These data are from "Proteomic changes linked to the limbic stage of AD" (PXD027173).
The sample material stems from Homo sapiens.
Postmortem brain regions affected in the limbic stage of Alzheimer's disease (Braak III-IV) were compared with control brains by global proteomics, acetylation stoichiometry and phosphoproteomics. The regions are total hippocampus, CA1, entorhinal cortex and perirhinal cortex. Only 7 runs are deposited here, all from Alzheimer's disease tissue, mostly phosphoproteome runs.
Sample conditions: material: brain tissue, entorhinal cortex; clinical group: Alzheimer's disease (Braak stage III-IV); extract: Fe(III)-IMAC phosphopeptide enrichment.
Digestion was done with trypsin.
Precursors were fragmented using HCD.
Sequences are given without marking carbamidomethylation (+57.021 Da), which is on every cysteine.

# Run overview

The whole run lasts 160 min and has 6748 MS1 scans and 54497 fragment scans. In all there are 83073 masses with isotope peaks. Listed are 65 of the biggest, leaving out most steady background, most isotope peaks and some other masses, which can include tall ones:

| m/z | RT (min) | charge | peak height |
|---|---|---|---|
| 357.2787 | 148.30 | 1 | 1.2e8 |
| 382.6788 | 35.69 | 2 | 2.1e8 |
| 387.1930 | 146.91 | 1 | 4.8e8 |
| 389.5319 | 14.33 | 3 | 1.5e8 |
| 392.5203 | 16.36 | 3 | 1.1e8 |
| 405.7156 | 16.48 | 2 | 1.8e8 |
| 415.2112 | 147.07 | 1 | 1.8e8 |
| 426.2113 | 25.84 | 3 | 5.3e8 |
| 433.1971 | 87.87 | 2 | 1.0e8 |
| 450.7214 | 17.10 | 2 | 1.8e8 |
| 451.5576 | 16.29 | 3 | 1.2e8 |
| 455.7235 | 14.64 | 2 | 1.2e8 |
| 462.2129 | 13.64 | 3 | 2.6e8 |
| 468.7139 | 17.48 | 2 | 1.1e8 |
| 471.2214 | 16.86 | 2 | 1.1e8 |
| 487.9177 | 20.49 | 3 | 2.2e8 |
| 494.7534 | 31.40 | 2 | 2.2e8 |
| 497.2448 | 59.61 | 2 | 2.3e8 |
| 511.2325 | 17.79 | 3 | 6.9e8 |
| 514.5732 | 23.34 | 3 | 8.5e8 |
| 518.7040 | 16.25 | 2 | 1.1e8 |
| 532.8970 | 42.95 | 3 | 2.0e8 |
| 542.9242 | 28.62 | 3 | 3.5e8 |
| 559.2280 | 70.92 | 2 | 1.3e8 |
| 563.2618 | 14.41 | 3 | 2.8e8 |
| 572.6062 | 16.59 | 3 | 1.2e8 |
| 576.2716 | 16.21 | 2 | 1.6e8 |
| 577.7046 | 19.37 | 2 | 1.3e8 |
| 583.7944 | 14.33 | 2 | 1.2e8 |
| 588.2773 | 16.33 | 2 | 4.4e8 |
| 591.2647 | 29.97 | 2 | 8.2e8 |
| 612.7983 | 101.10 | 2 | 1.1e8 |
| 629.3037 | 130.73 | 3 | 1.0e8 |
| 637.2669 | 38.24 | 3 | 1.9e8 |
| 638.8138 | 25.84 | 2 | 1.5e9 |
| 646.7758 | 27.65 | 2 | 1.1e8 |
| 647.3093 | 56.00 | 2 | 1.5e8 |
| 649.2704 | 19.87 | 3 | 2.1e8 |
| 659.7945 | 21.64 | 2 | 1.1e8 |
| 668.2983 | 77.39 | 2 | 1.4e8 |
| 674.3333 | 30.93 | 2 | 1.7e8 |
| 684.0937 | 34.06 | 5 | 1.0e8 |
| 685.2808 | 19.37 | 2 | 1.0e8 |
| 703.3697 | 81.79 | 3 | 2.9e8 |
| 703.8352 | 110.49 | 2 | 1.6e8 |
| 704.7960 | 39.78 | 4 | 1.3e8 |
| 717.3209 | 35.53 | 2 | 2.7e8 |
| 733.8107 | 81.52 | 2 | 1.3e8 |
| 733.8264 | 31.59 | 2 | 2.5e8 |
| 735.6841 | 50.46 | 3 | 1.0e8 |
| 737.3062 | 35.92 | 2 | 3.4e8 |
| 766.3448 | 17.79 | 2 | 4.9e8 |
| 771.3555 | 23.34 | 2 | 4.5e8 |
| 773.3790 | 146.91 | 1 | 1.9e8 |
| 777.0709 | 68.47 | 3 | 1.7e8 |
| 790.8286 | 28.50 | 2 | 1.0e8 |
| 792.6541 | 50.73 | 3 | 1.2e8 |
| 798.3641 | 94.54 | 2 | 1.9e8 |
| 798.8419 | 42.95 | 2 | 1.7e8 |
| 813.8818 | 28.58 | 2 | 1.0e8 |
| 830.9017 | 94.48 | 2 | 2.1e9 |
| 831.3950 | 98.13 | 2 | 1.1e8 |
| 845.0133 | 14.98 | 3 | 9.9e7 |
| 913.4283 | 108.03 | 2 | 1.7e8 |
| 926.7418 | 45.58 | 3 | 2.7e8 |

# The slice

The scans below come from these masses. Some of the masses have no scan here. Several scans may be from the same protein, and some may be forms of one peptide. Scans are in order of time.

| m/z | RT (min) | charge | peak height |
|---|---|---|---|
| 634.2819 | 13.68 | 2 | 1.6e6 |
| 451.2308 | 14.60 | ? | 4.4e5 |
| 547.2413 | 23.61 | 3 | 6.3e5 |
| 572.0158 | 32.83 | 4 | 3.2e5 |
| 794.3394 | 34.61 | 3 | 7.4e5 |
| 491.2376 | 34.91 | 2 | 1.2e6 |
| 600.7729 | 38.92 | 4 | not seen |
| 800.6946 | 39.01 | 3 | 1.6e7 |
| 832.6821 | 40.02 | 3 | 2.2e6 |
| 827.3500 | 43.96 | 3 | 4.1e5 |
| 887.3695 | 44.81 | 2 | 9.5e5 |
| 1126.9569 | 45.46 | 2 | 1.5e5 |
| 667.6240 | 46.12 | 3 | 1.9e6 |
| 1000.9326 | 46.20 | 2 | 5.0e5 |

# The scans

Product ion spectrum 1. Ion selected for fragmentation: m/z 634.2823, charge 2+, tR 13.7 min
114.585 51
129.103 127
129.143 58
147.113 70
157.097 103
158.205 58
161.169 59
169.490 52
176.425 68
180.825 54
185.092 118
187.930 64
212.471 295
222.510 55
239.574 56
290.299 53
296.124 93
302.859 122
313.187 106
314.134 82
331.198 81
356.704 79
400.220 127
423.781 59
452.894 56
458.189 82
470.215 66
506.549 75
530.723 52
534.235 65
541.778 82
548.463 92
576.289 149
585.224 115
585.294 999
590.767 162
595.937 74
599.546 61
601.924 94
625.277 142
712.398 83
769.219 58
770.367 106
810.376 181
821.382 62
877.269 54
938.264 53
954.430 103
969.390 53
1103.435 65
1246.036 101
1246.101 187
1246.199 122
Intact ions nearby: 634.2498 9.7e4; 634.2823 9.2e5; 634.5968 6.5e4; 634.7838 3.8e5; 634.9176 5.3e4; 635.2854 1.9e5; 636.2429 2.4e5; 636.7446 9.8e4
Ions assigned:
y(1) +K 147.113
y(3) +PS 331.198
y(7) 810.376
y(9) +GS 954.430
y(11)++ +PE 590.767
b(2) +SP 185.092
b(3) +E 314.134
b(5) +GS 458.189
b(8) +PSK 770.367
y(1)-H2O 129.103
y(3)-H2O 313.187
y(4)-H3PO4 400.220
y(7)-H3PO4 712.398
y(7)-H3PO4++ 356.704
y(11)-H3PO4++ 541.778
b(3)-H2O 296.124
b(11)-H2O 1103.435
a(2) 157.097
parent-H3PO4++ 585.294
parent-H2O++ 625.277
Likeliest peptide: SPEGSPSKS(+79.97)PSK
Conf.: high, 95%

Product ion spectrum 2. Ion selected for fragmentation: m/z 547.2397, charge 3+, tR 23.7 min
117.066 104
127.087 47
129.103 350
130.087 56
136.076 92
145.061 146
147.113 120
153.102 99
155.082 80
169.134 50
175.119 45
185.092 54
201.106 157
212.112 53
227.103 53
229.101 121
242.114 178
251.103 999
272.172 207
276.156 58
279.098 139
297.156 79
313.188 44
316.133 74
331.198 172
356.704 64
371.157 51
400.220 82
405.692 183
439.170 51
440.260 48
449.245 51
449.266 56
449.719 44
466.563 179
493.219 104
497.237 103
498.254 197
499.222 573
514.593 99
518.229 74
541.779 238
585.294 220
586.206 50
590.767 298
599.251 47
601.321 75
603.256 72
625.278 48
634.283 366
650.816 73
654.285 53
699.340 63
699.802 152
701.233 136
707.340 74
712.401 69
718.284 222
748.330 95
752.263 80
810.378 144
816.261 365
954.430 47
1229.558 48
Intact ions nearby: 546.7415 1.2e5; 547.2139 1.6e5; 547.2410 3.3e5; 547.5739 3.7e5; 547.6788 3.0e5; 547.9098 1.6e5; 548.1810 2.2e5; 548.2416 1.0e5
Relative to scan 1, this peptide measures about 372.15 Da heavier. The peaks in common include scan 1's y(1), y(3), y(7), y(9) and y(11)++.
Ions assigned:
y(1) +K 147.113
y(3) +PS 331.198
y(7) 810.378
y(7)++ 405.692
y(9) +GS 954.430
y(11)++ +PE 590.767
y(12)++ +S 634.283
y(13)++ +M 699.802
y(14)++ +P 748.330
y(14)+++ 499.222
y(15)+++ +G 518.229
b(2) +SG 145.061
b(3) +P 242.114
y(1)-H2O 129.103
y(1)-NH3 130.087
y(3)-H2O 313.188
y(4)-H3PO4 400.220
y(7)-H3PO4 712.401
y(7)-H3PO4++ 356.704
y(11)-H3PO4++ 541.779
y(12)-H3PO4++ 585.294
y(12)-H2O++ 625.278
y(13)-H3PO4++ 650.816
y(14)-H3PO4++ 699.340
a(2) 117.066
internal-PMS 316.133
internal-SPEG 371.157
internal-PMSPEG 599.251
Likeliest peptide: SGPMSPEGSPSKS(+79.97)PSK
Conf.: high, 95%
Not ruled out: SGPMSPEGSPS(+79.97)KSPSK (very low, 5%)
The doubt is over which residue is modified.

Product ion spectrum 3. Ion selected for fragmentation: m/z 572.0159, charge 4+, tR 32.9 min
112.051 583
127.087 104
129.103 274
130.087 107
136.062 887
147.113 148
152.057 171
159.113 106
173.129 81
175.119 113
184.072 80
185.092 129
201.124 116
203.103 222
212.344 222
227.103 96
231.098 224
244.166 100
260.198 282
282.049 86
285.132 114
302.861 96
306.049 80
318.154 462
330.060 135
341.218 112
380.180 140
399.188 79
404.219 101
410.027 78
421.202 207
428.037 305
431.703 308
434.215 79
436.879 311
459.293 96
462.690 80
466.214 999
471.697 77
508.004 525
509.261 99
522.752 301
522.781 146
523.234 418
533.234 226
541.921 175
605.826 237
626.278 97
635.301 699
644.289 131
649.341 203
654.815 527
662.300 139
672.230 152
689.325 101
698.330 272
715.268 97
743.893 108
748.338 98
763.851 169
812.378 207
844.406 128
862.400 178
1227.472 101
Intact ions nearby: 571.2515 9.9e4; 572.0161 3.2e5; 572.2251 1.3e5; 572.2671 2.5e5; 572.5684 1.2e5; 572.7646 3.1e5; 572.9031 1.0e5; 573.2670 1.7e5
Ions assigned:
y(1) +K 147.113
y(4) +PSK 459.293
y(12)++ 654.815
y(12)+++ 436.879
y(13)++ +S 698.330
y(14)++ +M 763.851
y(15)++ +P 812.378
y(15)+++ 541.921
b(2) +TE 231.098
b(7) 662.300
y(1)-H2O 129.103
y(1)-NH3 130.087
y(12)-H3PO4++ 605.826
y(13)-H3PO4++ 649.341
y(13)-H2O++ 689.325
b(4)-H2O 399.188
b(7)-H2O 644.289
a(2) 203.103
Likeliest peptide: TESVTSGPMSPEGS(+79.97)PSKSPSKK
Conf.: low, 60%
Not ruled out: TESVTSGPMSPEGSPSKS(+79.97)PSKK (very low, 20%); TESVTSGPMSPEGSPS(+79.97)KSPSKK (very low, 10%)
The doubt is over which residue is modified.

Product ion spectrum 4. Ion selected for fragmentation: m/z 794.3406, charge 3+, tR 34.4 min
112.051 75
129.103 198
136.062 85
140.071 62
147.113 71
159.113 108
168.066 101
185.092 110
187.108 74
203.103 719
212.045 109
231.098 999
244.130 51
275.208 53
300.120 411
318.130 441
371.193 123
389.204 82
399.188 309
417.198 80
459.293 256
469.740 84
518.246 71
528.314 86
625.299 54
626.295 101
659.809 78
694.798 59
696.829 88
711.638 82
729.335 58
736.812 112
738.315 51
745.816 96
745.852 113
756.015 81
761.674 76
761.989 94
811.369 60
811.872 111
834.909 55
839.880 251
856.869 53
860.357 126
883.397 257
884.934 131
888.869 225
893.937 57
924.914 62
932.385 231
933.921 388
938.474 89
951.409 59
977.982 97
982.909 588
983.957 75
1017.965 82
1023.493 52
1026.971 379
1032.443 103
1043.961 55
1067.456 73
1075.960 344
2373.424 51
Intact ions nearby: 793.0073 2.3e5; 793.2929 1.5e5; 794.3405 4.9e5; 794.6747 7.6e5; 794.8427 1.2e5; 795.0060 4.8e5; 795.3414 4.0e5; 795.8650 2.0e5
Ions assigned:
y(1) +K 147.113
y(2) +K 275.208
y(4) +PS 459.293
y(5) +S(+79.97) 626.295
y(8) +PSK 938.474
y(8)++ 469.740
y(12)++ 694.798
y(13)++ +S 738.315
y(15)++ +PM(+15.99) 860.357
y(16)++ +G 888.869
y(17)++ +S 932.385
y(18)++ +T 982.909
y(19)++ +V 1032.443
y(20)++ +S 1075.960
b(2) +TE 231.098
b(3) +S 318.130
b(4) +V 417.198
b(5) +T 518.246
y(1)-H2O 129.103
y(5)-H3PO4 528.314
y(15)-H3PO4++ 811.369
y(16)-H3PO4++ 839.880
y(16)-CH4SO++ 856.869
y(17)-H3PO4++ 883.397
y(18)-H3PO4++ 933.921
y(20)-H3PO4++ 1026.971
y(20)-CH4SO++ 1043.961
y(20)-NH3++ 1067.456
b(3)-H2O 300.120
b(4)-H2O 399.188
a(2) 203.103
a(4) 389.204
parent-H3PO4+++ 761.674
internal-SV-CO 159.113
internal-SP 185.092
internal-SV 187.108
y(15)-H3PO4++ 13C 811.872
Likeliest peptide: TESVTSGPM(+15.99)SPEGS(+79.97)PSKS(+79.97)PSKK
Conf.: high, 95%

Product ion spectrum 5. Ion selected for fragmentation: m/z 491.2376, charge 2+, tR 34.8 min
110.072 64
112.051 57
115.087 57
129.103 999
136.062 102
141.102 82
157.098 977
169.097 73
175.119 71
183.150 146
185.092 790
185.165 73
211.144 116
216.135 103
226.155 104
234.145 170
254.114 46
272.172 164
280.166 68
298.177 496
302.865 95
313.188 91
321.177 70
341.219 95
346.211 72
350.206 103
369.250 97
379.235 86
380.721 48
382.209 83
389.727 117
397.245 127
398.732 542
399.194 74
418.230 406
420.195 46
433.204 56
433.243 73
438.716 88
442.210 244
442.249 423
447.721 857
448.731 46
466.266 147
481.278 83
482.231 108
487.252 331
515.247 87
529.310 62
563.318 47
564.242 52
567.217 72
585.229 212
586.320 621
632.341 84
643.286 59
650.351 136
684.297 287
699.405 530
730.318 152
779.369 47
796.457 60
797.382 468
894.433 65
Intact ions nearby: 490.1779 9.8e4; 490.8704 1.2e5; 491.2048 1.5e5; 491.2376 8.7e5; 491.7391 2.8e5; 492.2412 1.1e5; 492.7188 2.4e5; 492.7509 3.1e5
Ions assigned:
y(2) +KS 234.145
y(3) +S 321.177
y(4) +P 418.230
y(5) +S(+79.97) 585.229
y(6) +V 684.297
y(7) +L 797.382
y(7)++ 399.194
y(8) +P 894.433
y(8)++ 447.721
b(2) +SP 185.092
b(3) +L 298.177
b(4) +V 397.245
b(5) +S(+79.97) 564.242
b(8)++ +PSK 438.716
y(2)-H2O 216.135
y(5)-H3PO4 487.252
y(5)-H2O 567.217
y(6)-H3PO4 586.320
y(7)-H3PO4 699.405
y(7)-H2O 779.369
y(7)-H3PO4++ 350.206
y(8)-H3PO4 796.457
y(8)-H3PO4++ 398.732
b(3)-H2O 280.166
b(4)-H2O 379.235
b(5)-H3PO4 466.266
b(6)-H3PO4 563.318
b(6)-H2O 643.286
b(7)-H3PO4 650.351
b(7)-H2O 730.318
b(8)-H3PO4++ 389.727
a(2) 157.098
a(4) 369.250
parent-H3PO4++ 442.249
parent-H2O++ 482.231
internal-PL-CO 183.150
internal-PL 211.144
internal-PSK 313.188
Likeliest peptide: SPLVS(+79.97)PSKS
Conf.: very high, 99%

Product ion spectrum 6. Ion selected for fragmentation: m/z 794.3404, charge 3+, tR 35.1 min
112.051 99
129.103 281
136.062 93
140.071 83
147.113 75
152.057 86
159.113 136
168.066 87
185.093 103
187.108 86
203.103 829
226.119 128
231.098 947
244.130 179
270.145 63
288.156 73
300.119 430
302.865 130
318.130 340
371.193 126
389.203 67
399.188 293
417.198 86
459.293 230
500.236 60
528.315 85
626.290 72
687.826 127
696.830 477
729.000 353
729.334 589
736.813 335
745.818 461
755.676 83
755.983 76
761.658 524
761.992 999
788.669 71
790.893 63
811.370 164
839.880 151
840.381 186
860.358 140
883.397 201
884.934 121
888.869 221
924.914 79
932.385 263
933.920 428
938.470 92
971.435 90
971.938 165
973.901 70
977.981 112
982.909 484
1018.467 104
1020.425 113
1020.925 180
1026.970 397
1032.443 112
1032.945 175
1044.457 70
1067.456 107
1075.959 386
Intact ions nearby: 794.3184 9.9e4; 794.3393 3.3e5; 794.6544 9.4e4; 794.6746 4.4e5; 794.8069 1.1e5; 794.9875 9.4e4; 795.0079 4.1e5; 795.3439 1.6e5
Same precursor as scan 4. Shared peaks include that scan's y(5), y(8), y(15)++, y(16)++, y(17)++, y(18)++, y(19)++ and y(20)++.
Ions assigned:
y(1) +K 147.113
y(4) +PSK 459.293
y(5) +S(+79.97) 626.290
y(8) +PSK 938.470
y(15)++ 860.358
y(16)++ +G 888.869
y(17)++ +S 932.385
y(18)++ +T 982.909
y(19)++ +V 1032.443
y(20)++ +S 1075.959
b(2) +TE 231.098
b(3) +S 318.130
b(4) +V 417.198
y(1)-H2O 129.103
y(5)-H3PO4 528.315
y(15)-H3PO4++ 811.370
y(16)-H3PO4++ 839.880
y(17)-H3PO4++ 883.397
y(18)-H3PO4++ 933.920
y(18)-H2O++ 973.901
y(20)-H3PO4++ 1026.970
b(3)-H2O 300.119
b(4)-H2O 399.188
b(5)-H2O 500.236
a(2) 203.103
a(4) 389.203
parent-NH3+++ 788.669
internal-SV-CO 159.113
internal-SP 185.093
internal-SV 187.108
internal-SVT-H2O 270.145
internal-SVT 288.156
y(16)-H3PO4++ 13C 840.381
y(19)++ 13C 1032.945
Likeliest peptide: TESVTSGPM(+15.99)SPEGS(+79.97)PSKS(+79.97)PSKK
Conf.: moderate, 65%
Not ruled out: TESVTSGPM(+15.99)S(+79.97)PEGSPSKS(+79.97)PSKK (very low, 20%)
The doubt is over which residue is modified.

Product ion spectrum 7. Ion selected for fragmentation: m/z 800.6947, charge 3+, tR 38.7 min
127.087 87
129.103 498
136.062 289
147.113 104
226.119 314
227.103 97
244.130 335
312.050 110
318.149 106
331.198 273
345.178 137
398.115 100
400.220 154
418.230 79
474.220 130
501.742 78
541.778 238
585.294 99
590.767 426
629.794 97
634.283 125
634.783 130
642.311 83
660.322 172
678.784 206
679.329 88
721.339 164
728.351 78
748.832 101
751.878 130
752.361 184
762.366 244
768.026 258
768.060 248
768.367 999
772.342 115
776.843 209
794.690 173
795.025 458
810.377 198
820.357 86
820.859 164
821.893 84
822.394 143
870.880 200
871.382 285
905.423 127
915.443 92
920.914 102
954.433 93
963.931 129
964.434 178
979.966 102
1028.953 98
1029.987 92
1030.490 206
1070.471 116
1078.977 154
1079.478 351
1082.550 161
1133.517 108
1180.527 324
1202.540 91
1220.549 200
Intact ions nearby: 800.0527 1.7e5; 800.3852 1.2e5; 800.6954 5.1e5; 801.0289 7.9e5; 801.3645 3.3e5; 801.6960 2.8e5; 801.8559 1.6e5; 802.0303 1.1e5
Compared with scan 2, this peptide measures about 760.37 Da heavier. Recurring here: that scan's y(1), y(3), y(7), y(9), y(11)++ and y(12)++. Moved by the same mass: that scan's b(2) to 905.423 (b(9) here).
Ions assigned:
y(1) +K 147.113
y(3) +PS 331.198
y(7) 810.377
y(9) +GS 954.433
y(11) +PE 1180.527
y(11)++ 590.767
y(12)++ +S 634.283
y(15)++ +GPM 776.843
y(16)++ +S 820.357
y(17)++ +T 870.880
y(19)++ +SV 963.931
y(21)++ +TE 1078.977
b(2) +DK 244.130
b(3) +T 345.178
b(4) +E 474.220
b(6) +SV 660.322
b(9) +TSG 905.423
b(10)++ +P 501.742
b(11) +M 1133.517
b(12) +S 1220.549
y(1)-H2O 129.103
y(4)-H3PO4 400.220
y(11)-H3PO4 1082.550
y(11)-H3PO4++ 541.778
y(12)-H3PO4++ 585.294
y(17)-H3PO4++ 821.893
y(21)-H3PO4++ 1029.987
y(21)-NH3++ 1070.471
b(2)-H2O 226.119
b(2)-NH3 227.103
b(6)-H2O 642.311
b(12)-H2O 1202.540
parent-H2O+++ 794.690
parent-NH3+++ 795.025
y(12)++ 13C 634.783
y(16)++ 13C 820.859
y(17)-H3PO4++ 13C 822.394
y(17)++ 13C 871.382
y(19)++ 13C 964.434
y(21)-H3PO4++ 13C 1030.490
y(21)++ 13C 1079.478
Likeliest peptide: DKTESVTSGPMSPEGSPSKS(+79.97)PSK
Conf.: moderate, 65%
Not ruled out: DKTESVTSGPMSPEGSPS(+79.97)KSPSK (very low, 25%); DKTESVTSGPMSPEGS(+79.97)PSKSPSK (very low, 5%)
The doubt is over which residue is modified.

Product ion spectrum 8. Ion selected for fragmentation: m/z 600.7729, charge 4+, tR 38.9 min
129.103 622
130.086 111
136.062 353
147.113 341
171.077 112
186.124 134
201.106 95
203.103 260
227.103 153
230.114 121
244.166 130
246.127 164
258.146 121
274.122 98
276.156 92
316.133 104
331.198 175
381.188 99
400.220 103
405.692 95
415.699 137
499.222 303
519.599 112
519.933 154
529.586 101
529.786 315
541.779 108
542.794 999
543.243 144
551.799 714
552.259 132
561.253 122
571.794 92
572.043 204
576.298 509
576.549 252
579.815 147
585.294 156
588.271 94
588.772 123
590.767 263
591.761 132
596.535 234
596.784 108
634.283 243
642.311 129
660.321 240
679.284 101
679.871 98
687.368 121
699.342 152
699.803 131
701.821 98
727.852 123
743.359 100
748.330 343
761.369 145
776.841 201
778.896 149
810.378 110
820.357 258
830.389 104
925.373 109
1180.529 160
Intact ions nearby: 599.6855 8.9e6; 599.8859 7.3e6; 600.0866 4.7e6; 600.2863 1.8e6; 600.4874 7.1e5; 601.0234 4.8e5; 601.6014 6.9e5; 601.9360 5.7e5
Compared with scan 2, the neutral mass is about 760.37 Da heavier. The peaks in common include that scan's y(3), y(7), y(7)++, y(11)++, y(12)++, y(13)++, y(14)++ and y(14)+++.
Ions assigned:
y(1) +K 147.113
y(3) +PS 331.198
y(7) 810.378
y(7)++ 405.692
y(11) 1180.529
y(11)++ 590.767
y(12)++ +S 634.283
y(13)++ +M 699.803
y(14)++ +P 748.330
y(14)+++ 499.222
y(15)++ +G 776.841
y(16)++ +S 820.357
b(5) 561.253
b(6) +V 660.321
b(7) +T 761.369
b(7)++ 381.188
y(1)-H2O 129.103
y(1)-NH3 130.086
y(4)-H3PO4 400.220
y(11)-H3PO4++ 541.779
y(12)-H3PO4++ 585.294
y(14)-H3PO4++ 699.342
y(15)-H3PO4++ 727.852
b(2)-NH3 227.103
b(5)-H2O 543.243
b(6)-H2O 642.311
b(7)-H2O 743.359
b(8)-H2O 830.389
b(8)-H2O++ 415.699
internal-PMS 316.133
Likeliest peptide: DKTESVTSGPMSPEGSPSKS(+79.97)PSK
Conf.: high, 90%
Not ruled out: DKTESVTSGPMSPEGSPS(+79.97)KSPSK (very low, 10%)
The doubt is over which residue is modified.

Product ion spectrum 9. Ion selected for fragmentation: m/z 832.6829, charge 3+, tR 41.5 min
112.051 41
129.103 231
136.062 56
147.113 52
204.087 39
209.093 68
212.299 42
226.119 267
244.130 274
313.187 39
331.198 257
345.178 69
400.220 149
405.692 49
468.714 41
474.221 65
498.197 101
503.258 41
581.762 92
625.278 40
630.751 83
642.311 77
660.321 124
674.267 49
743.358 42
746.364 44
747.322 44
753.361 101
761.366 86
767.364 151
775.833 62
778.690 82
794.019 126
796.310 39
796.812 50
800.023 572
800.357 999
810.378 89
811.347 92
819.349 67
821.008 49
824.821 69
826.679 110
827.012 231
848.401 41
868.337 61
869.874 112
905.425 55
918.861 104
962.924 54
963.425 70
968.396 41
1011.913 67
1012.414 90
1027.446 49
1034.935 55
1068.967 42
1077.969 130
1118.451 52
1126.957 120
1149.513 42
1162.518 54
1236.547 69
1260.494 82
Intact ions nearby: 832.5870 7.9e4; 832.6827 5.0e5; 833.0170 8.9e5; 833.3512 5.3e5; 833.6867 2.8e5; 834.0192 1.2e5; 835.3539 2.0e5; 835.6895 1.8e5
Relative to scan 8, the neutral mass is about 95.96 Da heavier. Recurring here: scan 8's b(6), b(7), y(1), y(3), y(7) and y(7)++. Moved by the same mass, divided by the ion's charge: scan 8's y(14)++ to 796.310, y(15)++ to 824.821, y(16)++ to 868.337.
Ions assigned:
y(1) +K 147.113
y(3) +PS 331.198
y(4) +S(+79.97) 498.197
y(7) +PSK 810.378
y(7)++ 405.692
y(11) 1260.494
y(11)++ 630.751
y(12)++ +S 674.267
y(14)++ +PM(+15.99) 796.310
y(15)++ +G 824.821
y(16)++ +S 868.337
y(17)++ +T 918.861
y(18)++ +V 968.396
y(19)++ +S 1011.913
y(21)++ +TE 1126.957
b(2) +DK 244.130
b(3) +T 345.178
b(4) +E 474.221
b(6) +SV 660.321
b(7) +T 761.366
b(8) +S 848.401
b(9) +G 905.425
b(11) +PM(+15.99) 1149.513
b(12) +S 1236.547
y(1)-H2O 129.103
y(3)-H2O 313.187
y(4)-H3PO4 400.220
y(9)-H3PO4++ 468.714
y(11)-H3PO4 1162.518
y(11)-H3PO4++ 581.762
y(12)-H3PO4++ 625.278
y(14)-H3PO4++ 747.322
y(15)-H3PO4++ 775.833
y(16)-H3PO4++ 819.349
y(17)-H3PO4++ 869.874
y(19)-H3PO4++ 962.924
y(20)-H3PO4++ 1027.446
y(21)-H3PO4++ 1077.969
y(21)-NH3++ 1118.451
b(2)-H2O 226.119
b(6)-H2O 642.311
b(7)-H2O 743.358
parent-H3PO4+++ 800.023
parent-CH4SO+++ 811.347
parent-H2O+++ 826.679
parent-NH3+++ 827.012
y(14)++ 13C 796.812
parent-H3PO4+++ 13C 800.357
y(19)-H3PO4++ 13C 963.425
y(19)++ 13C 1012.414
Likeliest peptide: DKTESVTSGPM(+15.99)SPEGS(+79.97)PSKS(+79.97)PSK
Conf.: very high, 98%

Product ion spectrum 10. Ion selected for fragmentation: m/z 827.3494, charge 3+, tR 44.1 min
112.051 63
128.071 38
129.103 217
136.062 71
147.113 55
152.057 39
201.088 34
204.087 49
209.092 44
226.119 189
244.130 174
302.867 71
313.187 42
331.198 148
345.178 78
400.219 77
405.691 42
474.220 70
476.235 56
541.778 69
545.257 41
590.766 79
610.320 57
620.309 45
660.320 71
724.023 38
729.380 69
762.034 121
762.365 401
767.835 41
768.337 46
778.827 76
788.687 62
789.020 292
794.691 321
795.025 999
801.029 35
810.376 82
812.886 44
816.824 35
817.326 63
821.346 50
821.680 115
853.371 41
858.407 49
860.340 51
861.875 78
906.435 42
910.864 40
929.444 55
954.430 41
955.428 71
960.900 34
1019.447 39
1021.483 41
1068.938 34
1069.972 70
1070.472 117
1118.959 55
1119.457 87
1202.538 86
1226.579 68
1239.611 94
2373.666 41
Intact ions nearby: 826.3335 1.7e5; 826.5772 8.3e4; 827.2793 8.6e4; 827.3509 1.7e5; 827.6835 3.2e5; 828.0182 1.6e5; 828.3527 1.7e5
Compared with scan 8, this peptide measures about 79.96 Da heavier. The peaks in common include scan 8's b(6), y(1), y(3), y(7), y(7)++ and y(11)++. Moved by the same mass, divided by the ion's charge: scan 8's y(15)++ to 816.824, y(16)++ to 860.340.
Ions assigned:
y(1) +K 147.113
y(3) +PS 331.198
y(7) 810.376
y(7)++ 405.691
y(9) +GS 954.430
y(11)++ +PE 590.766
y(15)++ 816.824
y(16)++ +S 860.340
y(17)++ +T 910.864
y(21)++ 1118.959
b(2) +DK 244.130
b(3) +T 345.178
b(4) +E 474.220
b(6) +SV 660.320
y(1)-H2O 129.103
y(3)-H2O 313.187
y(4)-H3PO4 400.219
y(11)-H3PO4++ 541.778
y(15)-H3PO4++ 767.835
y(17)-H3PO4++ 861.875
y(20)-H3PO4++ 1019.447
y(21)-H3PO4++ 1069.972
b(2)-H2O 226.119
b(12)-H3PO4 1202.538
parent-H3PO4+++ 794.691
parent-H2O+++ 821.346
parent-NH3+++ 821.680
y(15)-H3PO4++ 13C 768.337
y(15)++ 13C 817.326
y(21)-H3PO4++ 13C 1070.472
y(21)++ 13C 1119.457
Likeliest peptide: DKTESVTSGPMS(+79.97)PEGSPSKS(+79.97)PSK
Conf.: high, 95%

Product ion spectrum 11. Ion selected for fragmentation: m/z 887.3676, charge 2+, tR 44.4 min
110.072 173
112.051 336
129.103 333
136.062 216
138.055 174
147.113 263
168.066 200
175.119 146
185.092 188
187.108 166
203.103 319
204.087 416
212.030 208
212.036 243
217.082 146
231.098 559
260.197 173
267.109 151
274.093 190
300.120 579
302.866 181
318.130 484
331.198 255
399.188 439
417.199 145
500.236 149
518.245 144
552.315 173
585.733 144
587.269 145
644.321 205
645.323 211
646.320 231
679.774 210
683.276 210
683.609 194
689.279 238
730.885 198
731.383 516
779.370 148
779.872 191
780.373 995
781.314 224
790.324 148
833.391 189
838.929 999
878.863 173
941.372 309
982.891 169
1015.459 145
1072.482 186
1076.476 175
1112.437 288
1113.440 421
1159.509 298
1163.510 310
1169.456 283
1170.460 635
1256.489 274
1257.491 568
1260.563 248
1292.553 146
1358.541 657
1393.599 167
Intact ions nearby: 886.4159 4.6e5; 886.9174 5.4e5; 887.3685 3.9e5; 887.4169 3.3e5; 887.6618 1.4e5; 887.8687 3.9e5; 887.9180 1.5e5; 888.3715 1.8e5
Against scan 4, the neutral mass is about 607.28 Da lighter. Recurring here: scan 4's b(2), b(3), b(4), b(5) and y(1). Shifted by that mass: that scan's y(8) to 331.198 (y(3) here).
Ions assigned:
y(1) +K 147.113
y(3) +PS 331.198
y(7) 781.314
y(10) +PM(+15.99)S 1112.437
y(11) +G 1169.456
y(12) +S 1256.489
b(2) +TE 231.098
b(3) +S 318.130
b(4) +V 417.199
b(5) +T 518.245
y(1)-H2O 129.103
b(3)-H2O 300.120
b(4)-H2O 399.188
b(5)-H2O 500.236
b(6)-H2O 587.269
a(2) 203.103
Likeliest peptide: TESVTSGPM(+15.99)SPEGS(+79.97)PSK
Conf.: high, 95%

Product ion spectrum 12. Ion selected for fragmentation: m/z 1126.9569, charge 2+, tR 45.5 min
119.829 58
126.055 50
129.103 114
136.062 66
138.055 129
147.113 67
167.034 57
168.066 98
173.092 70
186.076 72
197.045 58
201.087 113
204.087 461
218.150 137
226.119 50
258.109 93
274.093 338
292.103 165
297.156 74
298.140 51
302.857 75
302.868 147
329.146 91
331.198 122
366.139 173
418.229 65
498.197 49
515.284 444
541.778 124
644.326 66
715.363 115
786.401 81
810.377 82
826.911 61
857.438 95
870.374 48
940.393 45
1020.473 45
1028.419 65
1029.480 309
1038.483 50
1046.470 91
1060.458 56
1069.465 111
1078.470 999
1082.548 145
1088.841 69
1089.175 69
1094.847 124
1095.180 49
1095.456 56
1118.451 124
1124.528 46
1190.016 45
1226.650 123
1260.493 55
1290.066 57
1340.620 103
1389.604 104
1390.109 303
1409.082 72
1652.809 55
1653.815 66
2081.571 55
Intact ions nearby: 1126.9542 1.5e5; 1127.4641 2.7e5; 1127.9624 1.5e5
Ions assigned:
y(1) +K 147.113
y(3) +PS 331.198
y(4) +S(+79.97) 498.197
y(7) +PSK 810.377
y(1)-H2O 129.103
y(11)-H3PO4 1082.548
y(11)-H3PO4++ 541.778
y(17)-NH3++ 870.374
parent-NH3++ 1118.451
Likeliest peptide: T(+79.97)ESVTSGPM(+15.99)SPEGSPSKS(+79.97)PSK
Conf.: very low, 35%
Not ruled out: TESVTSGPM(+15.99)S(+79.97)PEGSPSKS(+79.97)PSK (very low, 20%); T(+79.97)ESVTSGPM(+15.99)SPEGSPS(+79.97)KSPSK (very low, 10%); TESVTSGPM(+15.99)S(+79.97)PEGSPS(+79.97)KSPSK (very low, 5%)
The doubt is over which residue is modified.

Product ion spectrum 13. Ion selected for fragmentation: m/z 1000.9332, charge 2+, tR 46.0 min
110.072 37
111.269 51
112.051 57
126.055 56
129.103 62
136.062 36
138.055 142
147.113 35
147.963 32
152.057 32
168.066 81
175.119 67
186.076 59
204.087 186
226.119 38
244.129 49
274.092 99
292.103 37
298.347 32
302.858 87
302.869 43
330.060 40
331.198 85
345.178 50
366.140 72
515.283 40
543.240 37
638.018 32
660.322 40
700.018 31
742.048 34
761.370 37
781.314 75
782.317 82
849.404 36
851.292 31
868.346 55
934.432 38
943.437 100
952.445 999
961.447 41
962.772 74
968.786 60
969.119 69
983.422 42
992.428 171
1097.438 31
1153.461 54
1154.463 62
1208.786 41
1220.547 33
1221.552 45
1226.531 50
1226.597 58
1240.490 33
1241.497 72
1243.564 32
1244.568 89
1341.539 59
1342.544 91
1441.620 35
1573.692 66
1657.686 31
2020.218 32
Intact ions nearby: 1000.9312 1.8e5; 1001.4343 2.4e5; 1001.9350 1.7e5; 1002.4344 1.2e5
Relative to scan 8, this peptide measures about 399.21 Da lighter. The peaks in common include that scan's b(6), b(7), y(1) and y(3). Shifted by that mass: that scan's y(11) to 781.314 (y(7) here).
Ions assigned:
y(1) +K 147.113
y(3) +PS 331.198
y(7) 781.314
y(8) +S 868.346
y(11) +GPM 1153.461
y(12) +S 1240.490
y(13) +T 1341.539
b(2) +DK 244.129
b(3) +T 345.178
b(6) +ESV 660.322
b(7) +T 761.370
b(12) 1220.547
y(1)-H2O 129.103
y(13)-H3PO4 1243.564
b(2)-H2O 226.119
b(5)-H2O 543.240
y(11) 13C 1154.463
b(12) 13C 1221.552
y(13) 13C 1342.544
Likeliest peptide: DKTESVTSGPMSPEGS(+79.97)PSK
Conf.: very high, 98%

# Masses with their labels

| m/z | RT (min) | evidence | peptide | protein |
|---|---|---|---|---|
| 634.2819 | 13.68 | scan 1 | SPEGSPSKS(+79.97)PSK | ADD2 (or a close relative) |
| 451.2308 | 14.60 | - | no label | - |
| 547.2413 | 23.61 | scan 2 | SGPMSPEGSPSKS(+79.97)PSK (site uncertain) | ADD2 |
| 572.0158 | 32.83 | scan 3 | TESVTSGPMSPEGS(+79.97)PSKSPSKK (site uncertain) | ADD2 |
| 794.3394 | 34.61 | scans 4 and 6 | TESVTSGPM(+15.99)SPEGS(+79.97)PSKS(+79.97)PSKK | ADD2 |
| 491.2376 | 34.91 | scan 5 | SPLVS(+79.97)PSKS | ADD2 |
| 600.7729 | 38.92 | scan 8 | DKTESVTSGPMSPEGSPSKS(+79.97)PSK (site uncertain) | ADD2 |
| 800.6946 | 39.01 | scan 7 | DKTESVTSGPMSPEGSPSKS(+79.97)PSK (site uncertain) | ADD2 |
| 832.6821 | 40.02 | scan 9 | DKTESVTSGPM(+15.99)SPEGS(+79.97)PSKS(+79.97)PSK | ADD2 |
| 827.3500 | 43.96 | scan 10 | DKTESVTSGPMS(+79.97)PEGSPSKS(+79.97)PSK | ADD2 |
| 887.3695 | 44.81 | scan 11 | TESVTSGPM(+15.99)SPEGS(+79.97)PSK | ADD2 |
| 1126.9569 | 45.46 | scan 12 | T(+79.97)ESVTSGPM(+15.99)SPEGSPSKS(+79.97)PSK (only a guess) | ADD2, if the peptide is right |
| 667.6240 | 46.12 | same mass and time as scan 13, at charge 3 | DKTESVTSGPMSPEGS(+79.97)PSK | ADD2 |
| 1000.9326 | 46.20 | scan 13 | DKTESVTSGPMSPEGS(+79.97)PSK | ADD2 |

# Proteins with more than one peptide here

- Scans 1, 2, 3, 4, 5, 6, 7, 8, 9, 10, 11 and 13: 7 peptides of Beta-adducin (ADD2, P35612). These scans cover residues 613-621 and 682-705 of its 726 residues. 1 of the peptides could also come from a close relative. Scan 12 may belong here too.